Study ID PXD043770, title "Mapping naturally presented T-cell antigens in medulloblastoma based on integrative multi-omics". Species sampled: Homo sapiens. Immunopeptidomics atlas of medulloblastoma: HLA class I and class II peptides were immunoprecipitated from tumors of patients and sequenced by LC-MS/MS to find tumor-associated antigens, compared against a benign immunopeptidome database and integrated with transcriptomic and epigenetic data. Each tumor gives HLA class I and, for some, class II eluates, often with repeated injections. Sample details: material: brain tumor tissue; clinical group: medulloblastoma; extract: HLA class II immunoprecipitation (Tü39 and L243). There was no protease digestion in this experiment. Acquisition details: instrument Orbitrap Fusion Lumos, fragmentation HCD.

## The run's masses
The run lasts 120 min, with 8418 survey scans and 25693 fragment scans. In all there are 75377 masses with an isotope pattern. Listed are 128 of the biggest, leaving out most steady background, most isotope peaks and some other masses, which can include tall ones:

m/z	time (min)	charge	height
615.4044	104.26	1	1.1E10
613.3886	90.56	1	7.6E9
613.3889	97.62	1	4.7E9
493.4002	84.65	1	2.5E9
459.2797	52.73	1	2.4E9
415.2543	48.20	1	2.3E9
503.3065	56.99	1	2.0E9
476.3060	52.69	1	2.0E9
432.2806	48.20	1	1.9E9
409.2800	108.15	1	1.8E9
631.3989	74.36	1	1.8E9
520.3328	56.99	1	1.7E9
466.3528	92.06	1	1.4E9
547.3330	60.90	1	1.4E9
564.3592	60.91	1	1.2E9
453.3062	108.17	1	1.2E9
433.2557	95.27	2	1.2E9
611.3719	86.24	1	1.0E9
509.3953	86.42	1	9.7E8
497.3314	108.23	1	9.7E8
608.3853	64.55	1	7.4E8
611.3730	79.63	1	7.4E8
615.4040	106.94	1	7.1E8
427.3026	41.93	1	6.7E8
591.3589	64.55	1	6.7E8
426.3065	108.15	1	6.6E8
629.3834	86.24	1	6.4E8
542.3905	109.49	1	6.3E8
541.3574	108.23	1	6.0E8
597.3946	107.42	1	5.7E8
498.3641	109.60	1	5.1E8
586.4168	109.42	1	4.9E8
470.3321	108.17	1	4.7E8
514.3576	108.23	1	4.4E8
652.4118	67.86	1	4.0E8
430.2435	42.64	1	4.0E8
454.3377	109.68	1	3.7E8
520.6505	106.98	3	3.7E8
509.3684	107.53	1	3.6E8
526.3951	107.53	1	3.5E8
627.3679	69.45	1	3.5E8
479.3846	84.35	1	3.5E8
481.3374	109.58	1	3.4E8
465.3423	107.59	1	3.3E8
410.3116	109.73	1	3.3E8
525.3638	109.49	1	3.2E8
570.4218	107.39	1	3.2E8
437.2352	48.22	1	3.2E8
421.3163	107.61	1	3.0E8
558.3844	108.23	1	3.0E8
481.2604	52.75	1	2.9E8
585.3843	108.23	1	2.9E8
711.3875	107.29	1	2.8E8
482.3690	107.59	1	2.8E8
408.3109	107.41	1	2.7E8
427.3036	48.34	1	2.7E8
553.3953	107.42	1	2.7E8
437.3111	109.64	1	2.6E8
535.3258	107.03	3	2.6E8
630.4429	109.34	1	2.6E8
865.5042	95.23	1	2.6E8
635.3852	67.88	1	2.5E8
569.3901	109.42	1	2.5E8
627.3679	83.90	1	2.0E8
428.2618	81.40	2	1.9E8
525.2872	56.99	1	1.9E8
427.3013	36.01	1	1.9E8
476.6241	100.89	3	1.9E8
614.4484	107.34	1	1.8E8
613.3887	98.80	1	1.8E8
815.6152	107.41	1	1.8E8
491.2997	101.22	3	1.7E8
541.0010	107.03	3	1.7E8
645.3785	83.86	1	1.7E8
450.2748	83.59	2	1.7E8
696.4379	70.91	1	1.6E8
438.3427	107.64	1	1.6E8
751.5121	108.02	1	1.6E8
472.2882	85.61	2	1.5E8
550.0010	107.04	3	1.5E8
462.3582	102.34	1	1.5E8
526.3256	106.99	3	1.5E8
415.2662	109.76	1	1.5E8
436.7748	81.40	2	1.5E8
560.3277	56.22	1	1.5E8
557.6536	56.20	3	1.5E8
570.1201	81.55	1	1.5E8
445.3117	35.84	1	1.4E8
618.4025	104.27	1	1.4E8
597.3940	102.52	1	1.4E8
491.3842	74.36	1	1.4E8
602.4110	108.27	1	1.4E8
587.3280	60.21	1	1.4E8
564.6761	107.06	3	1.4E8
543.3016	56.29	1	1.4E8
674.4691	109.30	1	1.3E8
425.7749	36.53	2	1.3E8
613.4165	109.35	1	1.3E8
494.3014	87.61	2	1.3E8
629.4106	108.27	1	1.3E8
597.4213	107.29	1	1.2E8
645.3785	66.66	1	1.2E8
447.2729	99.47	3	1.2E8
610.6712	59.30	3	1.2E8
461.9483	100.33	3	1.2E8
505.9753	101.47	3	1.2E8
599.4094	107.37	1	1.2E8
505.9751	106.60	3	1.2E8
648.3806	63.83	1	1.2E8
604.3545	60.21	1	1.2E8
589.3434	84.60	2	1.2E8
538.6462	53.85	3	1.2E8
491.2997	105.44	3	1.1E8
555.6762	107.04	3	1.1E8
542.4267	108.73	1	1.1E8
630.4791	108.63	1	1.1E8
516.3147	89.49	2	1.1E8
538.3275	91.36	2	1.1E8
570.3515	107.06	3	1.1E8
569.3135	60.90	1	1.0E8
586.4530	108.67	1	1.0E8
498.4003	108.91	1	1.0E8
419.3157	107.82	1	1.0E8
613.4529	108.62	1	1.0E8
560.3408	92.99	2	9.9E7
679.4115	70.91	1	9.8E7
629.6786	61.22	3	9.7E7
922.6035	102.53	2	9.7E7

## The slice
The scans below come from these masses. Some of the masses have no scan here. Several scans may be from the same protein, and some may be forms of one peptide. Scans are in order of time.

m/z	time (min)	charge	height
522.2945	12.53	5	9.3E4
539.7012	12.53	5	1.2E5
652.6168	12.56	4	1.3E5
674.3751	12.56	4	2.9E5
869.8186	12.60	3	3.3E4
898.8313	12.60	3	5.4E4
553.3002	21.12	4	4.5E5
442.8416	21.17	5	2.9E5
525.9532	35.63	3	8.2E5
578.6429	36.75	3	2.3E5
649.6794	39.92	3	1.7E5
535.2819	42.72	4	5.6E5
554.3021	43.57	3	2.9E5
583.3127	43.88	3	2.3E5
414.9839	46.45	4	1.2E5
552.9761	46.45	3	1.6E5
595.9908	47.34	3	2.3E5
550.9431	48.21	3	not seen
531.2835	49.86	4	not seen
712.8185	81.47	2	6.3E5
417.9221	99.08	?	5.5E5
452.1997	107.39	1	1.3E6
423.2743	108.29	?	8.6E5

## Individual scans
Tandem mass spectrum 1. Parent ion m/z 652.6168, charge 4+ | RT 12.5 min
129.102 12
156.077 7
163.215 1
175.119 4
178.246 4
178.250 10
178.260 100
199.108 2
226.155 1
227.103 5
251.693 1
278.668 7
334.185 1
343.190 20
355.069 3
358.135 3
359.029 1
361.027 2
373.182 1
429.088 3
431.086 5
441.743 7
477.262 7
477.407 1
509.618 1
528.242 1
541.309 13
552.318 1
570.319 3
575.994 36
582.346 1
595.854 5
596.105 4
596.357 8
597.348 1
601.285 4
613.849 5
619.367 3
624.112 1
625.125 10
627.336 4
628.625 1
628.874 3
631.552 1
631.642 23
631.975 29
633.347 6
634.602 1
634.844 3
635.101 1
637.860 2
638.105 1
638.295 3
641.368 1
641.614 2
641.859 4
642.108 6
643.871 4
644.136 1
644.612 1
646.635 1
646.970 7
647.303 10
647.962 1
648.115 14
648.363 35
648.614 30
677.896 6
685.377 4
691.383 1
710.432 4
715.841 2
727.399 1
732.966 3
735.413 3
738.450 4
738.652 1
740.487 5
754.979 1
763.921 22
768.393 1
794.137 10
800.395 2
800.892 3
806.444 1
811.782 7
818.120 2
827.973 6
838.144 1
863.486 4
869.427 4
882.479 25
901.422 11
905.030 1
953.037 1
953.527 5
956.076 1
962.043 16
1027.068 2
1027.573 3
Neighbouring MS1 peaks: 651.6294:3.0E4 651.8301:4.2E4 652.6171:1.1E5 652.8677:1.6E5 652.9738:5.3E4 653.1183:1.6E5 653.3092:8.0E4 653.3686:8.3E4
Best match: PKRKAEGDAKGDKAKVKDEPQRR [very strong]
Protein: Non-histone chromosomal protein HMG-17 (HMGN2, P05204)
Matched peaks:
m/z 175.12: y1
m/z 199.11: int EP-CO
m/z 226.16: b2
m/z 227.10: int EP
m/z 278.67: y4^2
m/z 334.19: y5-H2O^2
m/z 343.19: y5^2
m/z 441.74: b8^2
m/z 477.26: b9^2
m/z 509.62: y13^3
m/z 541.31: b10^2
m/z 552.32: y14^3
m/z 575.99: y15^3
m/z 613.85: y10^2
m/z 627.34: b12^2
m/z 633.35: y17^3
m/z 648.12: precursor-H2O^4
m/z 648.36: precursor-NH3^4
m/z 648.61: precursor-NH3^4 isotope
m/z 677.90: y11^2
m/z 685.38: y5
m/z 691.38: b13^2
m/z 710.43: b6
m/z 735.41: y12^2
m/z 763.92: y13^2
m/z 800.40: y6
m/z 811.78: b22^3
m/z 827.97: y14^2
m/z 863.49: y15^2
m/z 882.48: b8
m/z 953.04: b18-H2O^2
m/z 953.53: b9
m/z 962.04: b18^2
m/z 1027.57: y8

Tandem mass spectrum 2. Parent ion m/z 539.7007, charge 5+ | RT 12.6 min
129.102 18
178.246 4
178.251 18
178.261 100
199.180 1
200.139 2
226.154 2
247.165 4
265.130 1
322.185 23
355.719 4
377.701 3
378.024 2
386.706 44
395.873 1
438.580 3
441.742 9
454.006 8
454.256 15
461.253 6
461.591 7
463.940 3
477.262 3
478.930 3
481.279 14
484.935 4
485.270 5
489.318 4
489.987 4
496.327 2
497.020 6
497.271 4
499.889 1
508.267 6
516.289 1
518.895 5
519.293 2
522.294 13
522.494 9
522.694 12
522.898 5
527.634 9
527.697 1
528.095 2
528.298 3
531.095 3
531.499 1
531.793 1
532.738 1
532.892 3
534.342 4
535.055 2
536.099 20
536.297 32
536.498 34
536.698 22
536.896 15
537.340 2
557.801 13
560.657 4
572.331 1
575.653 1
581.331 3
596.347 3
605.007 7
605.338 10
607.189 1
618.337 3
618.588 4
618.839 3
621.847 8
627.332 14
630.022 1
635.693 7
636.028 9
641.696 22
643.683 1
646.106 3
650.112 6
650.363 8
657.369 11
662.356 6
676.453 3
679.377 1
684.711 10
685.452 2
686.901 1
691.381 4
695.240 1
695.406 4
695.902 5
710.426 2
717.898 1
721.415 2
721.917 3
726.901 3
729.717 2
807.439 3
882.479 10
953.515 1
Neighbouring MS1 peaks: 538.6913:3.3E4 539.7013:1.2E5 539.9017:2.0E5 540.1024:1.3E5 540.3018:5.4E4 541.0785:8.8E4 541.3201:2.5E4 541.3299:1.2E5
Compared with scan 1, this peptide measures about 87.03 Da heavier. Recurring here: that scan's b2, b6, b8, b8^2, b9, b9^2, b12^2 and b13^2. Moved by the same mass, divided by the ion's charge: scan 1's y4^2 to 322.19 (y5^2 here), y5^2 to 386.71 (y6^2 here), y10^2 to 657.37 (y11^2 here), y11^2 to 721.42 (y12^2 here), y13^2 to 807.44 (y14^2 here).
Best match: PKRKAEGDAKGDKAKVKDEPQRRS [very strong]
Protein: Non-histone chromosomal protein HMG-17 (HMGN2, P05204)
Matched peaks:
m/z 200.14: int KA
m/z 226.15: b2
m/z 247.17: b4-NH3^2
m/z 322.19: y5^2
m/z 355.72: b6^2
m/z 377.70: y6-H2O^2
m/z 386.71: y6^2
m/z 438.58: y11^3
m/z 441.74: b8^2
m/z 461.25: b13^3
m/z 461.59: b13^3 isotope
m/z 477.26: b9^2
m/z 481.28: y12^3
m/z 484.94: b14^3
m/z 485.27: b14^3 isotope
m/z 508.27: y8^2
m/z 527.63: b15^3
m/z 528.30: y4-H2O
m/z 536.10: precursor-H2O^5
m/z 536.30: precursor-NH3^5
m/z 536.50: precursor-NH3^5 isotope
m/z 536.70: precursor-NH3^5 2nd isotope
m/z 536.90: precursor-NH3^5 3rd isotope
m/z 557.80: y9^2
m/z 560.66: b16^3
m/z 581.33: y15^3
m/z 605.01: y16^3
m/z 605.34: y16^3 isotope
m/z 621.85: y10^2
m/z 627.33: b12^2
m/z 641.70: b18^3
m/z 657.37: y11^2
m/z 662.36: y18^3
m/z 684.71: b19^3
m/z 691.38: b13^2
m/z 710.43: b6
m/z 717.90: b14-H2O^2
m/z 721.42: y12^2
m/z 726.90: b14^2
m/z 807.44: y14^2
m/z 882.48: b8
m/z 953.52: b9

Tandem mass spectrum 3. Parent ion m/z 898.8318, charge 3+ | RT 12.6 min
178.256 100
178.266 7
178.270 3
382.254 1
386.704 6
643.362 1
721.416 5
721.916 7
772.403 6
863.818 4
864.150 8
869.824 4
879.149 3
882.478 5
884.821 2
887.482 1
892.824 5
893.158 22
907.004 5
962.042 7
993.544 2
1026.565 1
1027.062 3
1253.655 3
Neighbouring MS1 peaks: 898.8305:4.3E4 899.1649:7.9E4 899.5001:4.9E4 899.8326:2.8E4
The same neutral mass as scan 2, in a different charge state and at about the same time. Recurring here: that scan's b8, y6^2 and y12^2.
Best match: PKRKAEGDAKGDKAKVKDEPQRRS [weak]
Protein: Non-histone chromosomal protein HMG-17 (HMGN2, P05204), if the peptide is right
Matched peaks:
m/z 382.25: b3
m/z 386.70: y6^2
m/z 643.36: y5
m/z 721.42: y12^2
m/z 721.92: y12^2 isotope
m/z 772.40: y6
m/z 882.48: b8
m/z 892.82: precursor-H2O^3
m/z 893.16: precursor-NH3^3
m/z 907.00: y16^2
m/z 962.04: b18^2
m/z 1026.57: b19^2
m/z 1253.66: b12

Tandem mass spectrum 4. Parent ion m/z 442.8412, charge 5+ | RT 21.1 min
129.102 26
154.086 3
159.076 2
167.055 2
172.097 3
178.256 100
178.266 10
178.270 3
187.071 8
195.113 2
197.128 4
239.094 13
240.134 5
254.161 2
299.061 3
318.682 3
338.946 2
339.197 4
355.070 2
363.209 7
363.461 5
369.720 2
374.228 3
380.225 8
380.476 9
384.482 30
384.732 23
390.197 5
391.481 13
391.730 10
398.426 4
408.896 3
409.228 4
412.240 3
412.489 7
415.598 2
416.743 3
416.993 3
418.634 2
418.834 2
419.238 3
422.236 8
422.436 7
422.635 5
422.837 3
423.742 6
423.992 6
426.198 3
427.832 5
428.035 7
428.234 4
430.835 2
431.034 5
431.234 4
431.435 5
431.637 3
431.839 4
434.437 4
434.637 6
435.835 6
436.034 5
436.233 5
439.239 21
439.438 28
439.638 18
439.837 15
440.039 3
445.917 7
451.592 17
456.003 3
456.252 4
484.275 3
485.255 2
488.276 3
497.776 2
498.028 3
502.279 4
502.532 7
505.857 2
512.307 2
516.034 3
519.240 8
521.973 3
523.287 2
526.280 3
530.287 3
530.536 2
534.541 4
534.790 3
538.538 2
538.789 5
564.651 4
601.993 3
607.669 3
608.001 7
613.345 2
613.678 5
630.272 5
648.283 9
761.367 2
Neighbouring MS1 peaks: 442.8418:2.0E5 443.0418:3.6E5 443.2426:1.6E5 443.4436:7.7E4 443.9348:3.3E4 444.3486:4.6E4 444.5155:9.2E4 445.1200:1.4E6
Best match: RPPRERRFEKPLEEKGEG [strong]
Protein: SERPINE1 mRNA-binding protein 1 (SERBP1, Q8NC51)
Matched peaks:
m/z 187.07: y2-H2O
m/z 254.16: b2
m/z 318.68: b5^2
m/z 390.20: y4
m/z 408.90: b9^3
m/z 439.24: precursor-H2O^5
m/z 439.44: precursor-NH3^5
m/z 439.64: precursor-NH3^5 isotope
m/z 439.84: precursor-NH3^5 2nd isotope
m/z 440.04: precursor-NH3^5 3rd isotope
m/z 451.59: b10^3
m/z 519.24: y5
m/z 564.65: b13^3
m/z 607.67: b14^3
m/z 630.27: y6-H2O
m/z 648.28: y6
m/z 761.37: y7

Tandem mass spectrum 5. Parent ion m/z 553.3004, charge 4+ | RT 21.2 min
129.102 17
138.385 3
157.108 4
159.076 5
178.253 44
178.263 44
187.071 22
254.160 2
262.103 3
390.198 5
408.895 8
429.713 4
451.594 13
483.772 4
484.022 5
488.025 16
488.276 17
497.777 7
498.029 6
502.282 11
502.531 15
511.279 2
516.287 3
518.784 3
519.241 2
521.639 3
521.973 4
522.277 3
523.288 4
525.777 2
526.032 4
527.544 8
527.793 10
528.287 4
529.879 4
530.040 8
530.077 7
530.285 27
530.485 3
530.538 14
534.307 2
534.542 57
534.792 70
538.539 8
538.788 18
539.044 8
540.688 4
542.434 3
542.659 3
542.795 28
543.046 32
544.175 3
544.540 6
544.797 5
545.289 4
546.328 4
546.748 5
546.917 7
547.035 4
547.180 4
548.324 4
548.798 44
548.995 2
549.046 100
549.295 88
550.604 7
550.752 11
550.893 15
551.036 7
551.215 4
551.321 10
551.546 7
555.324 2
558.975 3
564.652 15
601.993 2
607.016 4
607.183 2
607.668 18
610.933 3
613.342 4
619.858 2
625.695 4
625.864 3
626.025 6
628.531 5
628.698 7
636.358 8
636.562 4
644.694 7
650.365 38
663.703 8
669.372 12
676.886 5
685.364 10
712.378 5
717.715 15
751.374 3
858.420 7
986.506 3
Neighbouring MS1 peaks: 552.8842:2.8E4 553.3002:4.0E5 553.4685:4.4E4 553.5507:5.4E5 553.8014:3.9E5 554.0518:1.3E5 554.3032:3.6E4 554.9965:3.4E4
The same neutral mass as scan 4, in a different charge state and at about the same time. Recurring here: that scan's b2, b9^3, b10^3, b13^3, b14^3, y4 and y5.
Best match: RPPRERRFEKPLEEKGEG [very strong]
Protein: SERPINE1 mRNA-binding protein 1 (SERBP1, Q8NC51)
Matched peaks:
m/z 187.07: y2-H2O
m/z 254.16: b2
m/z 262.10: y3
m/z 390.20: y4
m/z 408.90: b9^3
m/z 429.71: y8^2
m/z 451.59: b10^3
m/z 519.24: y5
m/z 521.64: b12^3
m/z 521.97: b12^3 isotope
m/z 548.80: precursor-H2O^4
m/z 549.05: precursor-NH3^4
m/z 549.30: precursor-NH3^4 isotope
m/z 564.65: b13^3
m/z 607.67: b14^3
m/z 636.36: b5
m/z 650.37: b15^3
m/z 669.37: b16^3
m/z 676.89: b10^2
m/z 685.36: y17^3
m/z 858.42: y8
m/z 986.51: y9

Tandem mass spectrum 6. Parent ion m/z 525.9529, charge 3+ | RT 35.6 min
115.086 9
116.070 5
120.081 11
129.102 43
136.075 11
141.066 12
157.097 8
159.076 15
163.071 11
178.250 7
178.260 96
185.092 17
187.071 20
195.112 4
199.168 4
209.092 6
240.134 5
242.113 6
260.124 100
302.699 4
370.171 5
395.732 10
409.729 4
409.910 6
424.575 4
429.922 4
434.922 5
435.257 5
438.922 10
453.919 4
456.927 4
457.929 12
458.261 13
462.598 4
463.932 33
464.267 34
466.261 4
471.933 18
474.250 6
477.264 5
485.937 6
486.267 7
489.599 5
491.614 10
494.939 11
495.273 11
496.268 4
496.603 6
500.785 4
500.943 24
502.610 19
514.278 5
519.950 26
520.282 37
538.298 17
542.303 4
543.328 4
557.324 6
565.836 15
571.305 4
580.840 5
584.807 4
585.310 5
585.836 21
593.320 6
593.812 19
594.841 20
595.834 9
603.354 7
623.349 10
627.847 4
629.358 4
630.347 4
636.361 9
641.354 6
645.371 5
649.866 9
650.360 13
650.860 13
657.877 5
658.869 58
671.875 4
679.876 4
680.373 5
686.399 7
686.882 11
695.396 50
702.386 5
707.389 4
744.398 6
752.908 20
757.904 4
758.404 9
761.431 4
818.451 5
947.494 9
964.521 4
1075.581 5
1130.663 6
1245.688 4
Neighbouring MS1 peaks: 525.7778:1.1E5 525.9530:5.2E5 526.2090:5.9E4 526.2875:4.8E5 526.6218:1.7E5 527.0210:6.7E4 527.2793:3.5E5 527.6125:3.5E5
Best match: ADAKRYIEKIQPSG [very strong]
Protein: Inter-alpha-trypsin inhibitor heavy chain H2 (ITIH2, P19823)
Matched peaks:
m/z 136.08: imm Y
m/z 159.08: a2
m/z 163.07: y2
m/z 185.09: b4-NH3^2
m/z 187.07: b2
m/z 242.11: y3-H2O
m/z 260.12: y3
m/z 370.17: y4-H2O
m/z 409.73: b7^2
m/z 463.93: y12^3
m/z 464.27: y12^3 isotope
m/z 474.25: b8^2
m/z 519.95: precursor-H2O^3
m/z 520.28: precursor-NH3^3
m/z 538.30: b9^2
m/z 542.30: b5
m/z 585.84: b10-H2O^2
m/z 594.84: b10^2
m/z 595.83: y10^2
m/z 629.36: y6
m/z 649.87: b11-H2O^2
m/z 650.36: b11-NH3^2
m/z 650.86: b11-NH3^2 isotope
m/z 658.87: b11^2
m/z 686.88: y12-NH3^2
m/z 695.40: y12^2
m/z 707.39: b12^2
m/z 744.40: y13-NH3^2
m/z 752.91: y13^2
m/z 758.40: y7
m/z 818.45: b7
m/z 947.49: b8
m/z 1075.58: b9

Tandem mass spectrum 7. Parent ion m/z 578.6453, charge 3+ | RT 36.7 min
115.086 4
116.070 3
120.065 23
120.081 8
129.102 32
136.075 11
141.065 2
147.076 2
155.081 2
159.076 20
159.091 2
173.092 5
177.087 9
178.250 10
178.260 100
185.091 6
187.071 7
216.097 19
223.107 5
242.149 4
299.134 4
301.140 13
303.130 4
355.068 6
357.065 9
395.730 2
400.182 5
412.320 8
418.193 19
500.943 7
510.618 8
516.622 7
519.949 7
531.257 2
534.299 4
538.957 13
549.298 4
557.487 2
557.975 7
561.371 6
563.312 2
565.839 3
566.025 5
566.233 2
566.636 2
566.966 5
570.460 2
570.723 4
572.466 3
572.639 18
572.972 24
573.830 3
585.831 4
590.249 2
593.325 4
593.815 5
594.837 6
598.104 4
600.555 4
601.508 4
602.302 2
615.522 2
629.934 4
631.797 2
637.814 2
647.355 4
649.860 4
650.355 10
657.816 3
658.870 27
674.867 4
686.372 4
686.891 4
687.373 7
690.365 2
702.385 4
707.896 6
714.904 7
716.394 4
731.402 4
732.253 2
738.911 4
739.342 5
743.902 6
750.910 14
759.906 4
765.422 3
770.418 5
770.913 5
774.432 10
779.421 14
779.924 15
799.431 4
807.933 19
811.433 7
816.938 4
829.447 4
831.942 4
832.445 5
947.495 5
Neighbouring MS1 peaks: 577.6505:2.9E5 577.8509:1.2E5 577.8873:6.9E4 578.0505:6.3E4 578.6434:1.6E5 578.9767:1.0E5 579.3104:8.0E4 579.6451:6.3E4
Compared with scan 6, the neutral mass is about 158.08 Da heavier. Shared peaks include that scan's b2, b8, b10^2 and b11^2. Shifted by that mass, divided by the ion's charge: scan 6's y3 to 418.19 (y5 here), y10^2 to 674.87 (y12^2 here), y12^2 to 774.43 (y14^2 here), y12^3 to 516.62 (y14^3 here), y13^2 to 831.94 (y15^2 here).
Best match: ADAKRYIEKIQPSGGT [very strong]
Protein: Inter-alpha-trypsin inhibitor heavy chain H2 (ITIH2, P19823)
Matched peaks:
m/z 120.07: y1
m/z 136.08: imm Y
m/z 159.08: a2
m/z 177.09: y2
m/z 185.09: b4-NH3^2
m/z 187.07: b2
m/z 216.10: y3-H2O
m/z 299.13: int PSGG
m/z 303.13: y4-H2O
m/z 400.18: y5-H2O
m/z 418.19: y5
m/z 516.62: y14^3
m/z 572.64: precursor-H2O^3
m/z 572.97: precursor-NH3^3
m/z 585.83: b10-H2O^2
m/z 594.84: b10^2
m/z 649.86: b11-H2O^2
m/z 650.36: b11-NH3^2
m/z 658.87: b11^2
m/z 674.87: y12^2
m/z 738.91: y13^2
m/z 750.91: b13^2
m/z 765.42: y14-H2O^2
m/z 770.91: b14-NH3^2
m/z 774.43: y14^2
m/z 779.42: b14^2
m/z 779.92: b14^2 isotope
m/z 807.93: b15^2
m/z 831.94: y15^2
m/z 832.45: y15^2 isotope
m/z 947.50: b8

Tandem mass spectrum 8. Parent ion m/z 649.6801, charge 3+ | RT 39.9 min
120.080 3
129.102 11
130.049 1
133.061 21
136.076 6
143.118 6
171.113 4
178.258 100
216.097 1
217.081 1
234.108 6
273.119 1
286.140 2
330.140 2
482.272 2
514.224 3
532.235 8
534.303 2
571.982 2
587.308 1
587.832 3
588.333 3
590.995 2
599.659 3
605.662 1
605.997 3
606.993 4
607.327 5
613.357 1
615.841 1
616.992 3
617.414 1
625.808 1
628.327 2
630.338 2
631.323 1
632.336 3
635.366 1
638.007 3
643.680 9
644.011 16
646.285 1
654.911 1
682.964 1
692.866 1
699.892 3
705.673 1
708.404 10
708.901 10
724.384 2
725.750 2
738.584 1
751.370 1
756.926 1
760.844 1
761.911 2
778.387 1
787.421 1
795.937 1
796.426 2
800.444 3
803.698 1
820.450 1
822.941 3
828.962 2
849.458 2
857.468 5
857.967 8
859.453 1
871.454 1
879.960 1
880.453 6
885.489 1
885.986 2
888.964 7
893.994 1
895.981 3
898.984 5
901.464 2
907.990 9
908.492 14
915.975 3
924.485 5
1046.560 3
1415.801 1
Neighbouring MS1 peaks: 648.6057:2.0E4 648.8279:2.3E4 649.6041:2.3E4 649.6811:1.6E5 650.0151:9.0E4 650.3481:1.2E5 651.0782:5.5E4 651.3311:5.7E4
Best match: VADAKRYIEKIQPSGGTN [very strong]
Protein: Inter-alpha-trypsin inhibitor heavy chain H2 (ITIH2, P19823)
Matched peaks:
m/z 133.06: y1
m/z 136.08: imm Y
m/z 143.12: a2
m/z 171.11: b2
m/z 216.10: y2-H2O
m/z 217.08: y2-NH3
m/z 234.11: y2
m/z 273.12: y3-H2O
m/z 286.14: b3
m/z 330.14: y4-H2O
m/z 514.22: y6-H2O
m/z 532.24: y6
m/z 587.83: b10^2
m/z 588.33: b10^2 isotope
m/z 635.37: b11-H2O^2
m/z 643.68: precursor-H2O^3
m/z 644.01: precursor-NH3^3
m/z 699.89: b12-NH3^2
m/z 708.40: b12^2
m/z 708.90: b12^2 isotope
m/z 756.93: b13^2
m/z 795.94: y14^2
m/z 800.44: b14^2
m/z 820.45: b15-NH3^2
m/z 822.94: y15-NH3^2
m/z 828.96: b15^2
m/z 857.47: b16^2
m/z 857.97: b16^2 isotope
m/z 879.96: y16-H2O^2
m/z 880.45: y16-NH3^2
m/z 888.96: y16^2
m/z 898.98: b17-H2O^2
m/z 901.46: y9
m/z 907.99: b17^2
m/z 908.49: b17^2 isotope
m/z 915.98: y17-NH3^2
m/z 924.49: y17^2
m/z 1046.56: b9
m/z 1415.80: b12

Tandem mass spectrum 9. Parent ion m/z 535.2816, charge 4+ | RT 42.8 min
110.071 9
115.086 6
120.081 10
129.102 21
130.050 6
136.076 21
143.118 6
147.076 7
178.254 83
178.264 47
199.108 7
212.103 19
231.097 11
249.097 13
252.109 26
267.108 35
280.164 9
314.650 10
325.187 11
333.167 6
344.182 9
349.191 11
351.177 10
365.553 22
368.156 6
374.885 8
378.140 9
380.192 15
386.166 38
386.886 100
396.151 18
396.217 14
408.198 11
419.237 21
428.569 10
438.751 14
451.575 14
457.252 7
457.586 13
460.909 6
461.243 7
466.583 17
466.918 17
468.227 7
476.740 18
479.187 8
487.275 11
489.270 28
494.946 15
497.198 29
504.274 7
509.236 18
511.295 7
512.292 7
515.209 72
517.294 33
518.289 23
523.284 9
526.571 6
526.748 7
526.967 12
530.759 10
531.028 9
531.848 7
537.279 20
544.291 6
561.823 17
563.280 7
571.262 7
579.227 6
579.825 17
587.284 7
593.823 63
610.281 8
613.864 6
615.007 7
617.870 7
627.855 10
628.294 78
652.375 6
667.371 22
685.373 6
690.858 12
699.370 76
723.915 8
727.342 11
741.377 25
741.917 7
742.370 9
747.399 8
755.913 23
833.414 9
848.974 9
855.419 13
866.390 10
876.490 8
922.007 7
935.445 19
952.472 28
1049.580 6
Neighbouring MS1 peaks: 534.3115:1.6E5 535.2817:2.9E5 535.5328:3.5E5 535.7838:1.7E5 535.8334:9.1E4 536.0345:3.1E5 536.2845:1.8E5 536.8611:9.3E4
Best match: HNVGYKKM[Oxidation]VLPNLLEHET [very strong]
Protein: Secreted frizzled-related protein 1 (SFRP1, Q8N474)
Matched peaks:
m/z 110.07: imm H
m/z 136.08: imm Y
m/z 212.10: int PN
m/z 231.10: y2-H2O
m/z 249.10: int EH-H2O
m/z 252.11: b2
m/z 267.11: int EH
m/z 314.65: y5^2
m/z 325.19: int LPN
m/z 333.17: b3-H2O
m/z 351.18: b3
m/z 368.16: y3-H2O
m/z 378.14: int EHE-H2O
m/z 380.19: int LEH
m/z 386.17: y3
m/z 396.15: int EHE
m/z 396.22: b10^3
m/z 408.20: b4
m/z 428.57: b11^3
m/z 466.58: b12^3
m/z 466.92: b12^3 isotope
m/z 468.23: y8-NH3^2
m/z 476.74: y8^2
m/z 497.20: y4-H2O
m/z 504.27: b13^3
m/z 509.24: int LEHE
m/z 515.21: y4
m/z 523.28: y13^3
m/z 531.03: precursor-NH3^4
m/z 537.28: b9^2
m/z 571.26: b5
m/z 593.82: b10^2
m/z 610.28: y5-H2O
m/z 628.29: y5
m/z 690.86: b12-NH3^2
m/z 741.38: y6
m/z 747.40: b13-NH3^2
m/z 755.91: b13^2
m/z 855.42: y7
m/z 935.45: y8-NH3
m/z 952.47: y8

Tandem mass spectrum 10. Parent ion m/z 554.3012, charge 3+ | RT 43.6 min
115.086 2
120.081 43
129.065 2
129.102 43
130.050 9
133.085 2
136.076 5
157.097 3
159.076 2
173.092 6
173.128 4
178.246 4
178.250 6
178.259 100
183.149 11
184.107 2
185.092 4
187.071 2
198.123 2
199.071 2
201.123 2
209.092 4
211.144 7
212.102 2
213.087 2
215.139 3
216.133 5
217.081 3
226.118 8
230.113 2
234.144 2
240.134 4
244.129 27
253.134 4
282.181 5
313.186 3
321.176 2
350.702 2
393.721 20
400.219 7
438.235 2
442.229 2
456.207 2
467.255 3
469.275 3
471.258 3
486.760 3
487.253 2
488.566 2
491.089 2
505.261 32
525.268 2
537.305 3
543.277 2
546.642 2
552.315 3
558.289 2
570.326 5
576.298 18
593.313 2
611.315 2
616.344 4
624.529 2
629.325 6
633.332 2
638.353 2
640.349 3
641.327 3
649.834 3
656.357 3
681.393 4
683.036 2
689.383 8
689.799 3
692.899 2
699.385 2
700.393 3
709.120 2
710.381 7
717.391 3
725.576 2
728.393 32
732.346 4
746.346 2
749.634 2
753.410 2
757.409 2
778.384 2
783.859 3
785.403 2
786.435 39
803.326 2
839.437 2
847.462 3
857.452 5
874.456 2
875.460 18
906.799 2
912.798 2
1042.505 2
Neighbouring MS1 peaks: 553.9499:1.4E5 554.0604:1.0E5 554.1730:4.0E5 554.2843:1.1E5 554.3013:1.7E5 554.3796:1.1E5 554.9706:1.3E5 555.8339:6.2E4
Best match: ASTKGPSVFPLAPSSKS [very strong]
Protein: Immunoglobulin gamma-1 heavy chain (P0DOX5) (or a close relative)
Matched peaks:
m/z 120.08: imm F
m/z 157.10: int PS-CO
m/z 159.08: b2
m/z 183.15: int PL-CO
m/z 185.09: int PS
m/z 211.14: int PL
m/z 216.13: y2-H2O
m/z 234.14: y2
m/z 244.13: y5-H2O^2
m/z 253.13: y5^2
m/z 282.18: int PLA
m/z 321.18: y3
m/z 393.72: y8^2
m/z 400.22: int PSSK
m/z 438.24: b9^2
m/z 467.26: y9^2
m/z 486.76: b10^2
m/z 487.25: y5-H2O
m/z 505.26: y5
m/z 525.27: b6-NH3
m/z 558.29: y6-H2O
m/z 576.30: y6
m/z 611.32: b7-H2O
m/z 629.33: b7
m/z 689.38: y7
m/z 700.39: a8
m/z 710.38: b8-H2O
m/z 728.39: b8
m/z 786.44: y8
m/z 847.46: a9
m/z 857.45: b9-H2O
m/z 875.46: b9

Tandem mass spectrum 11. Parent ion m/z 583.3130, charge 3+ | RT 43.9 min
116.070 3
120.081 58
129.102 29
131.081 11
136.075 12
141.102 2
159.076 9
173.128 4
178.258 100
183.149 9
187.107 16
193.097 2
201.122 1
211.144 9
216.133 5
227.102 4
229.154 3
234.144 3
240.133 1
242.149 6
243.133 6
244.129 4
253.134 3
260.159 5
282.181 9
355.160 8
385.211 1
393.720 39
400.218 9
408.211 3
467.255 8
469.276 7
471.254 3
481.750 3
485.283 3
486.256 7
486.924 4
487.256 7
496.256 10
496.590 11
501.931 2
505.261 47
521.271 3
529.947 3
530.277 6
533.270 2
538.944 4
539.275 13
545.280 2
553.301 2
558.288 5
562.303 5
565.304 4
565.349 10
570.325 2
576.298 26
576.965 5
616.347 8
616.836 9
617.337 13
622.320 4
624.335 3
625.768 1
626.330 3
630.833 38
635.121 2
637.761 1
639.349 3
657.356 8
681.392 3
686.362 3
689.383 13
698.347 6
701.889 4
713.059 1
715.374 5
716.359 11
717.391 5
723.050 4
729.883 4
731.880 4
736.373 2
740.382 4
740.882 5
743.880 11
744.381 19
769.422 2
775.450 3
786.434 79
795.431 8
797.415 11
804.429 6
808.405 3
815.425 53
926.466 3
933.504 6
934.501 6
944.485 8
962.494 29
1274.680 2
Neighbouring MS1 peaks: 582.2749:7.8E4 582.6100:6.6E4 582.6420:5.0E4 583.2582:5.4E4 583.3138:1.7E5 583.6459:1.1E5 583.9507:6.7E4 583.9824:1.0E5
Against scan 10, this peptide measures about 87.04 Da heavier. Recurring here: that scan's y2, y5, y5^2, y6, y7, y8, y8^2 and y9^2. Shifted by that mass, divided by the ion's charge: scan 10's b7 to 716.36 (b8 here), b8 to 815.43 (b9 here), b9 to 962.49 (b10 here), b9^2 to 481.75 (b10^2 here), b10^2 to 530.28 (b11^2 here).
Best match: SASTKGPSVFPLAPSSKS [very strong]
Protein: Immunoglobulin gamma-1 heavy chain (P0DOX5)
Matched peaks:
m/z 120.08: imm F
m/z 131.08: a2
m/z 159.08: b2
m/z 183.15: int PL-CO
m/z 187.11: int SV
m/z 211.14: int PL
m/z 216.13: y2-H2O
m/z 234.14: y2
m/z 244.13: y5-H2O^2
m/z 253.13: y5^2
m/z 282.18: int PLA
m/z 385.21: y8-NH3^2
m/z 393.72: y8^2
m/z 400.22: int PSSK
m/z 408.21: y4
m/z 467.26: y9^2
m/z 481.75: b10^2
m/z 505.26: y5
m/z 521.27: b11-H2O^2
m/z 530.28: b11^2
m/z 553.30: int PLAPSS
m/z 558.29: y6-H2O
m/z 576.30: y6
m/z 689.38: y7
m/z 698.35: b8-H2O
m/z 716.36: b8
m/z 786.43: y8
m/z 795.43: y16^2
m/z 797.42: b9-H2O
m/z 815.43: b9
m/z 933.50: y9
m/z 934.50: a10
m/z 944.49: b10-H2O
m/z 962.49: b10

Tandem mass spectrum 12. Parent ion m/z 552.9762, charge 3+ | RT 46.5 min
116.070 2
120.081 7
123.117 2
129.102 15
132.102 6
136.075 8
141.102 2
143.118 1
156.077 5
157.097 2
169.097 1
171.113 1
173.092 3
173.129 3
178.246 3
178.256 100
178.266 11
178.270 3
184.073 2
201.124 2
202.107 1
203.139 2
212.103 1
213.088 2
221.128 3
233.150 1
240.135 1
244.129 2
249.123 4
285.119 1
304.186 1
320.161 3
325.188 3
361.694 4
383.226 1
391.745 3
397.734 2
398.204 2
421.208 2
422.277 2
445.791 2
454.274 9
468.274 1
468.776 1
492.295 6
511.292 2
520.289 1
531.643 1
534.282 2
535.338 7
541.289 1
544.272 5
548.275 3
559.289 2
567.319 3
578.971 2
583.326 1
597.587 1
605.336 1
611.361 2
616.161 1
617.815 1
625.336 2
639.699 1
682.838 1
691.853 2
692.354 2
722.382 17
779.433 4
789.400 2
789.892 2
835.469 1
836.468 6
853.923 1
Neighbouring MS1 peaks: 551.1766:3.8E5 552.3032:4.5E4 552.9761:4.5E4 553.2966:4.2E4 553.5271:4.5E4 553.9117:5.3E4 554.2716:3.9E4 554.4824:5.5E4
Best match: VGYKKM[Oxidation]VLPNLLEH [very strong]
Protein: Secreted frizzled-related protein 1 (SFRP1, Q8N474)
Matched peaks:
m/z 129.10: a2
m/z 136.08: imm Y
m/z 156.08: y1
m/z 157.10: b2
m/z 285.12: y2
m/z 320.16: b3
m/z 325.19: int LPN
m/z 361.69: y6^2
m/z 398.20: y3
m/z 468.27: b8^2
m/z 468.78: b8^2 isotope
m/z 511.29: y4
m/z 531.64: precursor-CH4SO^3
m/z 541.29: y9^2
m/z 605.34: y10^2
m/z 625.34: y5
m/z 722.38: y6
m/z 779.43: y13^2
m/z 835.47: y7

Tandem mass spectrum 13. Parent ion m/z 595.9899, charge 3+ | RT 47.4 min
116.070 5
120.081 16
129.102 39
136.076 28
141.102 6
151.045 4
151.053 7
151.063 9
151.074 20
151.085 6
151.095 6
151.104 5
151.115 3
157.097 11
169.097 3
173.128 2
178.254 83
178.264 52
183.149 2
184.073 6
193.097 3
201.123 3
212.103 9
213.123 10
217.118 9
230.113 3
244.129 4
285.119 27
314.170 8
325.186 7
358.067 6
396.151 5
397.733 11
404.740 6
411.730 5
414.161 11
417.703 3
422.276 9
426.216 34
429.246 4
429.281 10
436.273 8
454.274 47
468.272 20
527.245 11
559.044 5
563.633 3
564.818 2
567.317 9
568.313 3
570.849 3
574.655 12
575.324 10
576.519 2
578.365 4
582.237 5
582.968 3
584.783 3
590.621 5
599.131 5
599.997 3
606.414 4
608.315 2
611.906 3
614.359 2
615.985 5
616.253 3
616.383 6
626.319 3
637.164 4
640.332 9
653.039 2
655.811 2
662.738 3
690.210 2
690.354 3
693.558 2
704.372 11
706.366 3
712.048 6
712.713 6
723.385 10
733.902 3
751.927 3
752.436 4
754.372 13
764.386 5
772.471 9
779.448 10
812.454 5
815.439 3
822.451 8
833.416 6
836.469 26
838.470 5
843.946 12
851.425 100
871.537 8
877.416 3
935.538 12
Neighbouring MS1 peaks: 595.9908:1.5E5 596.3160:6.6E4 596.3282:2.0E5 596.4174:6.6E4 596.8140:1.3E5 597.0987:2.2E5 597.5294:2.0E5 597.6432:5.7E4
Against scan 12, this peptide measures about 129.04 Da heavier. The peaks in common include that scan's b2 and b8^2. Moved by the same mass: scan 12's y1 to 285.12 (y2 here), y2 to 414.16 (y3 here), y3 to 527.25 (y4 here), y4 to 640.33 (y5 here), y5 to 754.37 (y6 here).
Best match: VGYKKM[Oxidation]VLPNLLEHE [very strong]
Protein: Secreted frizzled-related protein 1 (SFRP1, Q8N474)
Matched peaks:
m/z 129.10: a2
m/z 136.08: imm Y
m/z 157.10: b2
m/z 285.12: y2
m/z 325.19: int LPN
m/z 396.15: y3-H2O
m/z 411.73: b7^2
m/z 414.16: y3
m/z 417.70: y7-NH3^2
m/z 426.22: y7^2
m/z 468.27: b8^2
m/z 527.25: y4
m/z 564.82: b10-H2O^2
m/z 567.32: int PNLLE
m/z 574.66: precursor-CH4SO^3
m/z 640.33: y5
m/z 704.37: int PNLLEH
m/z 723.39: b6
m/z 733.90: y12^2
m/z 754.37: y6
m/z 815.44: y13^2
m/z 822.45: b7
m/z 833.42: y7-H2O
m/z 843.95: y14^2
m/z 851.43: y7
m/z 871.54: b8-CH4SO
m/z 935.54: b8

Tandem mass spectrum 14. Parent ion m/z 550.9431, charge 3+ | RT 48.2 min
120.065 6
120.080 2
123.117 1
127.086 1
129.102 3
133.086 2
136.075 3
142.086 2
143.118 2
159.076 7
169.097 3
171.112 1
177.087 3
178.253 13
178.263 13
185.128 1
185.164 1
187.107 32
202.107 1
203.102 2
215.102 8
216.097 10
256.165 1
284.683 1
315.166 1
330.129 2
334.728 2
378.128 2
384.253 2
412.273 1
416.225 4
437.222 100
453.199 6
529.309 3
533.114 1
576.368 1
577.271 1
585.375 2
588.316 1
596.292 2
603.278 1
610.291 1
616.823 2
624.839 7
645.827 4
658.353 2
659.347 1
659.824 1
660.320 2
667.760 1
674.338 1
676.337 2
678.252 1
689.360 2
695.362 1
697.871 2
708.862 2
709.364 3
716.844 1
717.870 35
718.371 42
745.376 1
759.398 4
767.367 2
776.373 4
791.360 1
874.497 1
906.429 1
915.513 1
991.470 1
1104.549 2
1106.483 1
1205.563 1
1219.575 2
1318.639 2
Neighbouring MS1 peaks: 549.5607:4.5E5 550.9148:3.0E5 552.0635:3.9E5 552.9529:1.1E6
Best match: VDDFYHGTKAALVGGT [very strong]
Protein: Dihydropyrimidinase-related protein 5 (DPYSL5, Q9BPU6)
Matched peaks:
m/z 120.07: y1
m/z 120.08: imm F
m/z 136.08: imm Y
m/z 159.08: y2-H2O
m/z 177.09: y2
m/z 187.11: a2
m/z 215.10: b2
m/z 216.10: y3-H2O
m/z 256.17: int AAL
m/z 315.17: y4-H2O
m/z 330.13: b3
m/z 378.13: int DDF
m/z 603.28: b11^2
m/z 659.82: b12^2
m/z 709.36: b13^2
m/z 767.37: y15-H2O^2
m/z 776.37: y15^2
m/z 874.50: y10
m/z 1205.56: b11
m/z 1318.64: b12

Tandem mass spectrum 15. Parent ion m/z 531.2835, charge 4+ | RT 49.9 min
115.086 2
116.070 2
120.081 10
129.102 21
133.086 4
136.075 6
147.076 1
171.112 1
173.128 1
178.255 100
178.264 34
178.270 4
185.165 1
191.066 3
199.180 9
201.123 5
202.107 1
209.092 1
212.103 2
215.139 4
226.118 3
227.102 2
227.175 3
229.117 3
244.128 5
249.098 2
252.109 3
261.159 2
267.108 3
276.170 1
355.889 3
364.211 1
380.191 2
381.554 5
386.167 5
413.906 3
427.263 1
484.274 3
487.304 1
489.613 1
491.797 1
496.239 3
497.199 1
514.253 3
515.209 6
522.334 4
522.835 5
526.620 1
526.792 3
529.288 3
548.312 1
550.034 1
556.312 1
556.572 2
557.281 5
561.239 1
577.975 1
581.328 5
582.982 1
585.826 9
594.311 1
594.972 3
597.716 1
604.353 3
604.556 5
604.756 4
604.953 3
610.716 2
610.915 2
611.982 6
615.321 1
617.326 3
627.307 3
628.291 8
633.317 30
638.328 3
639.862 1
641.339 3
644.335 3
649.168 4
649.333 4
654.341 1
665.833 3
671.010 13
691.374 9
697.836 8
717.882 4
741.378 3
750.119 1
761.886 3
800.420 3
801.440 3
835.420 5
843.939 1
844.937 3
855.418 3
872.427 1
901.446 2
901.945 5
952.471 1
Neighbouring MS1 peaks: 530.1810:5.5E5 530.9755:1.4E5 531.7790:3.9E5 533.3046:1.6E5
Relative to scan 9, this peptide measures about 15.99 Da lighter. Shared peaks include that scan's b2, y3, y4, y5, y6, y7 and y8. Moved by the same mass, divided by the ion's charge: that scan's b9^2 to 529.29, b10^2 to 585.83.
Best match: HNVGYKKMVLPNLLEHET [strong]
Protein: Secreted frizzled-related protein 1 (SFRP1, Q8N474)
Matched peaks:
m/z 136.08: imm Y
m/z 252.11: b2
m/z 386.17: y3
m/z 497.20: y4-H2O
m/z 515.21: y4
m/z 529.29: b9^2
m/z 585.83: b10^2
m/z 628.29: y5
m/z 691.37: b12^2
m/z 741.38: y6
m/z 855.42: y7
m/z 952.47: y8

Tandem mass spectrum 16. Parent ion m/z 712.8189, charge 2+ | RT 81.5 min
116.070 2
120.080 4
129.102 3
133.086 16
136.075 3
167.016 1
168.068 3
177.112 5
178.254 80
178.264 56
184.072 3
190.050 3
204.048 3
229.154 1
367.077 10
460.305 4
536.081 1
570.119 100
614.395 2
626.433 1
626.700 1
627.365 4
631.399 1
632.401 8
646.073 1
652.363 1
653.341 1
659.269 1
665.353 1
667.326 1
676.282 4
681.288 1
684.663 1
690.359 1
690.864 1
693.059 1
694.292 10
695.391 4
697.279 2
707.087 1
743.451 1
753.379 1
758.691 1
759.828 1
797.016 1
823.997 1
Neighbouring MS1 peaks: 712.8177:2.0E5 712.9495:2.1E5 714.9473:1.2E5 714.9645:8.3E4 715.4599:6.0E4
Best match: no peptide assigned

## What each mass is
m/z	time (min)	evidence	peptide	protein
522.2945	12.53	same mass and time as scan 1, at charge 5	PKRKAEGDAKGDKAKVKDEPQRR	HMGN2
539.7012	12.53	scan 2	PKRKAEGDAKGDKAKVKDEPQRRS	HMGN2
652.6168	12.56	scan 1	PKRKAEGDAKGDKAKVKDEPQRR	HMGN2
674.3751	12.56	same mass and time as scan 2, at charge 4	PKRKAEGDAKGDKAKVKDEPQRRS	HMGN2
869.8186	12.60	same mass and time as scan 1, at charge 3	PKRKAEGDAKGDKAKVKDEPQRR	HMGN2
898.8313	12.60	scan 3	PKRKAEGDAKGDKAKVKDEPQRRS (uncertain)	HMGN2, if the peptide is right
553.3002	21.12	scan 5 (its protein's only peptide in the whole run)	RPPRERRFEKPLEEKGEG	SERBP1 (rests on one peptide)
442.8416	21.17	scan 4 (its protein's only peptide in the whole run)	RPPRERRFEKPLEEKGEG	SERBP1 (rests on one peptide)
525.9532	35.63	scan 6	ADAKRYIEKIQPSG	ITIH2
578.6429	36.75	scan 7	ADAKRYIEKIQPSGGT	ITIH2
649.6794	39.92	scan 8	VADAKRYIEKIQPSGGTN	ITIH2
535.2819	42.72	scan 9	HNVGYKKM[Oxidation]VLPNLLEHET	SFRP1
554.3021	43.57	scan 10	ASTKGPSVFPLAPSSKS	Immunoglobulin gamma-1 heavy chain (P0DOX5) (or a close relative)
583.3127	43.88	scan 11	SASTKGPSVFPLAPSSKS	Immunoglobulin gamma-1 heavy chain (P0DOX5)
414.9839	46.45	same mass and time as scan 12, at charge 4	VGYKKM[Oxidation]VLPNLLEH	SFRP1
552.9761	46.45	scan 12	VGYKKM[Oxidation]VLPNLLEH	SFRP1
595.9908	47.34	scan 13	VGYKKM[Oxidation]VLPNLLEHE	SFRP1
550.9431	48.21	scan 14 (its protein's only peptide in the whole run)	VDDFYHGTKAALVGGT	DPYSL5 (rests on one peptide)
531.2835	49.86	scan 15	HNVGYKKMVLPNLLEHET	SFRP1
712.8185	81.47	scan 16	not assigned	-
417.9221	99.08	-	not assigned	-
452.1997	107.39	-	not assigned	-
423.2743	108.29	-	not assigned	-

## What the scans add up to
- Scans 1 and 2: 2 peptides of Non-histone chromosomal protein HMG-17 (HMGN2, P05204). These scans cover residues 2-25 of its 90 residues. Scan 3 may belong here too.
- Scans 6, 7 and 8: 3 peptides of Inter-alpha-trypsin inhibitor heavy chain H2 (ITIH2, P19823). These scans cover residues 370-387 of its 946 residues.
- Scans 9, 12, 13 and 15: 3 peptides of Secreted frizzled-related protein 1 (SFRP1, Q8N474). These scans cover residues 69-86 of its 314 residues.
- Scans 10 and 11: 2 peptides of Immunoglobulin gamma-1 heavy chain (P0DOX5). These scans cover residues 119-136 of its 449 residues. 1 of the peptides could also come from a close relative.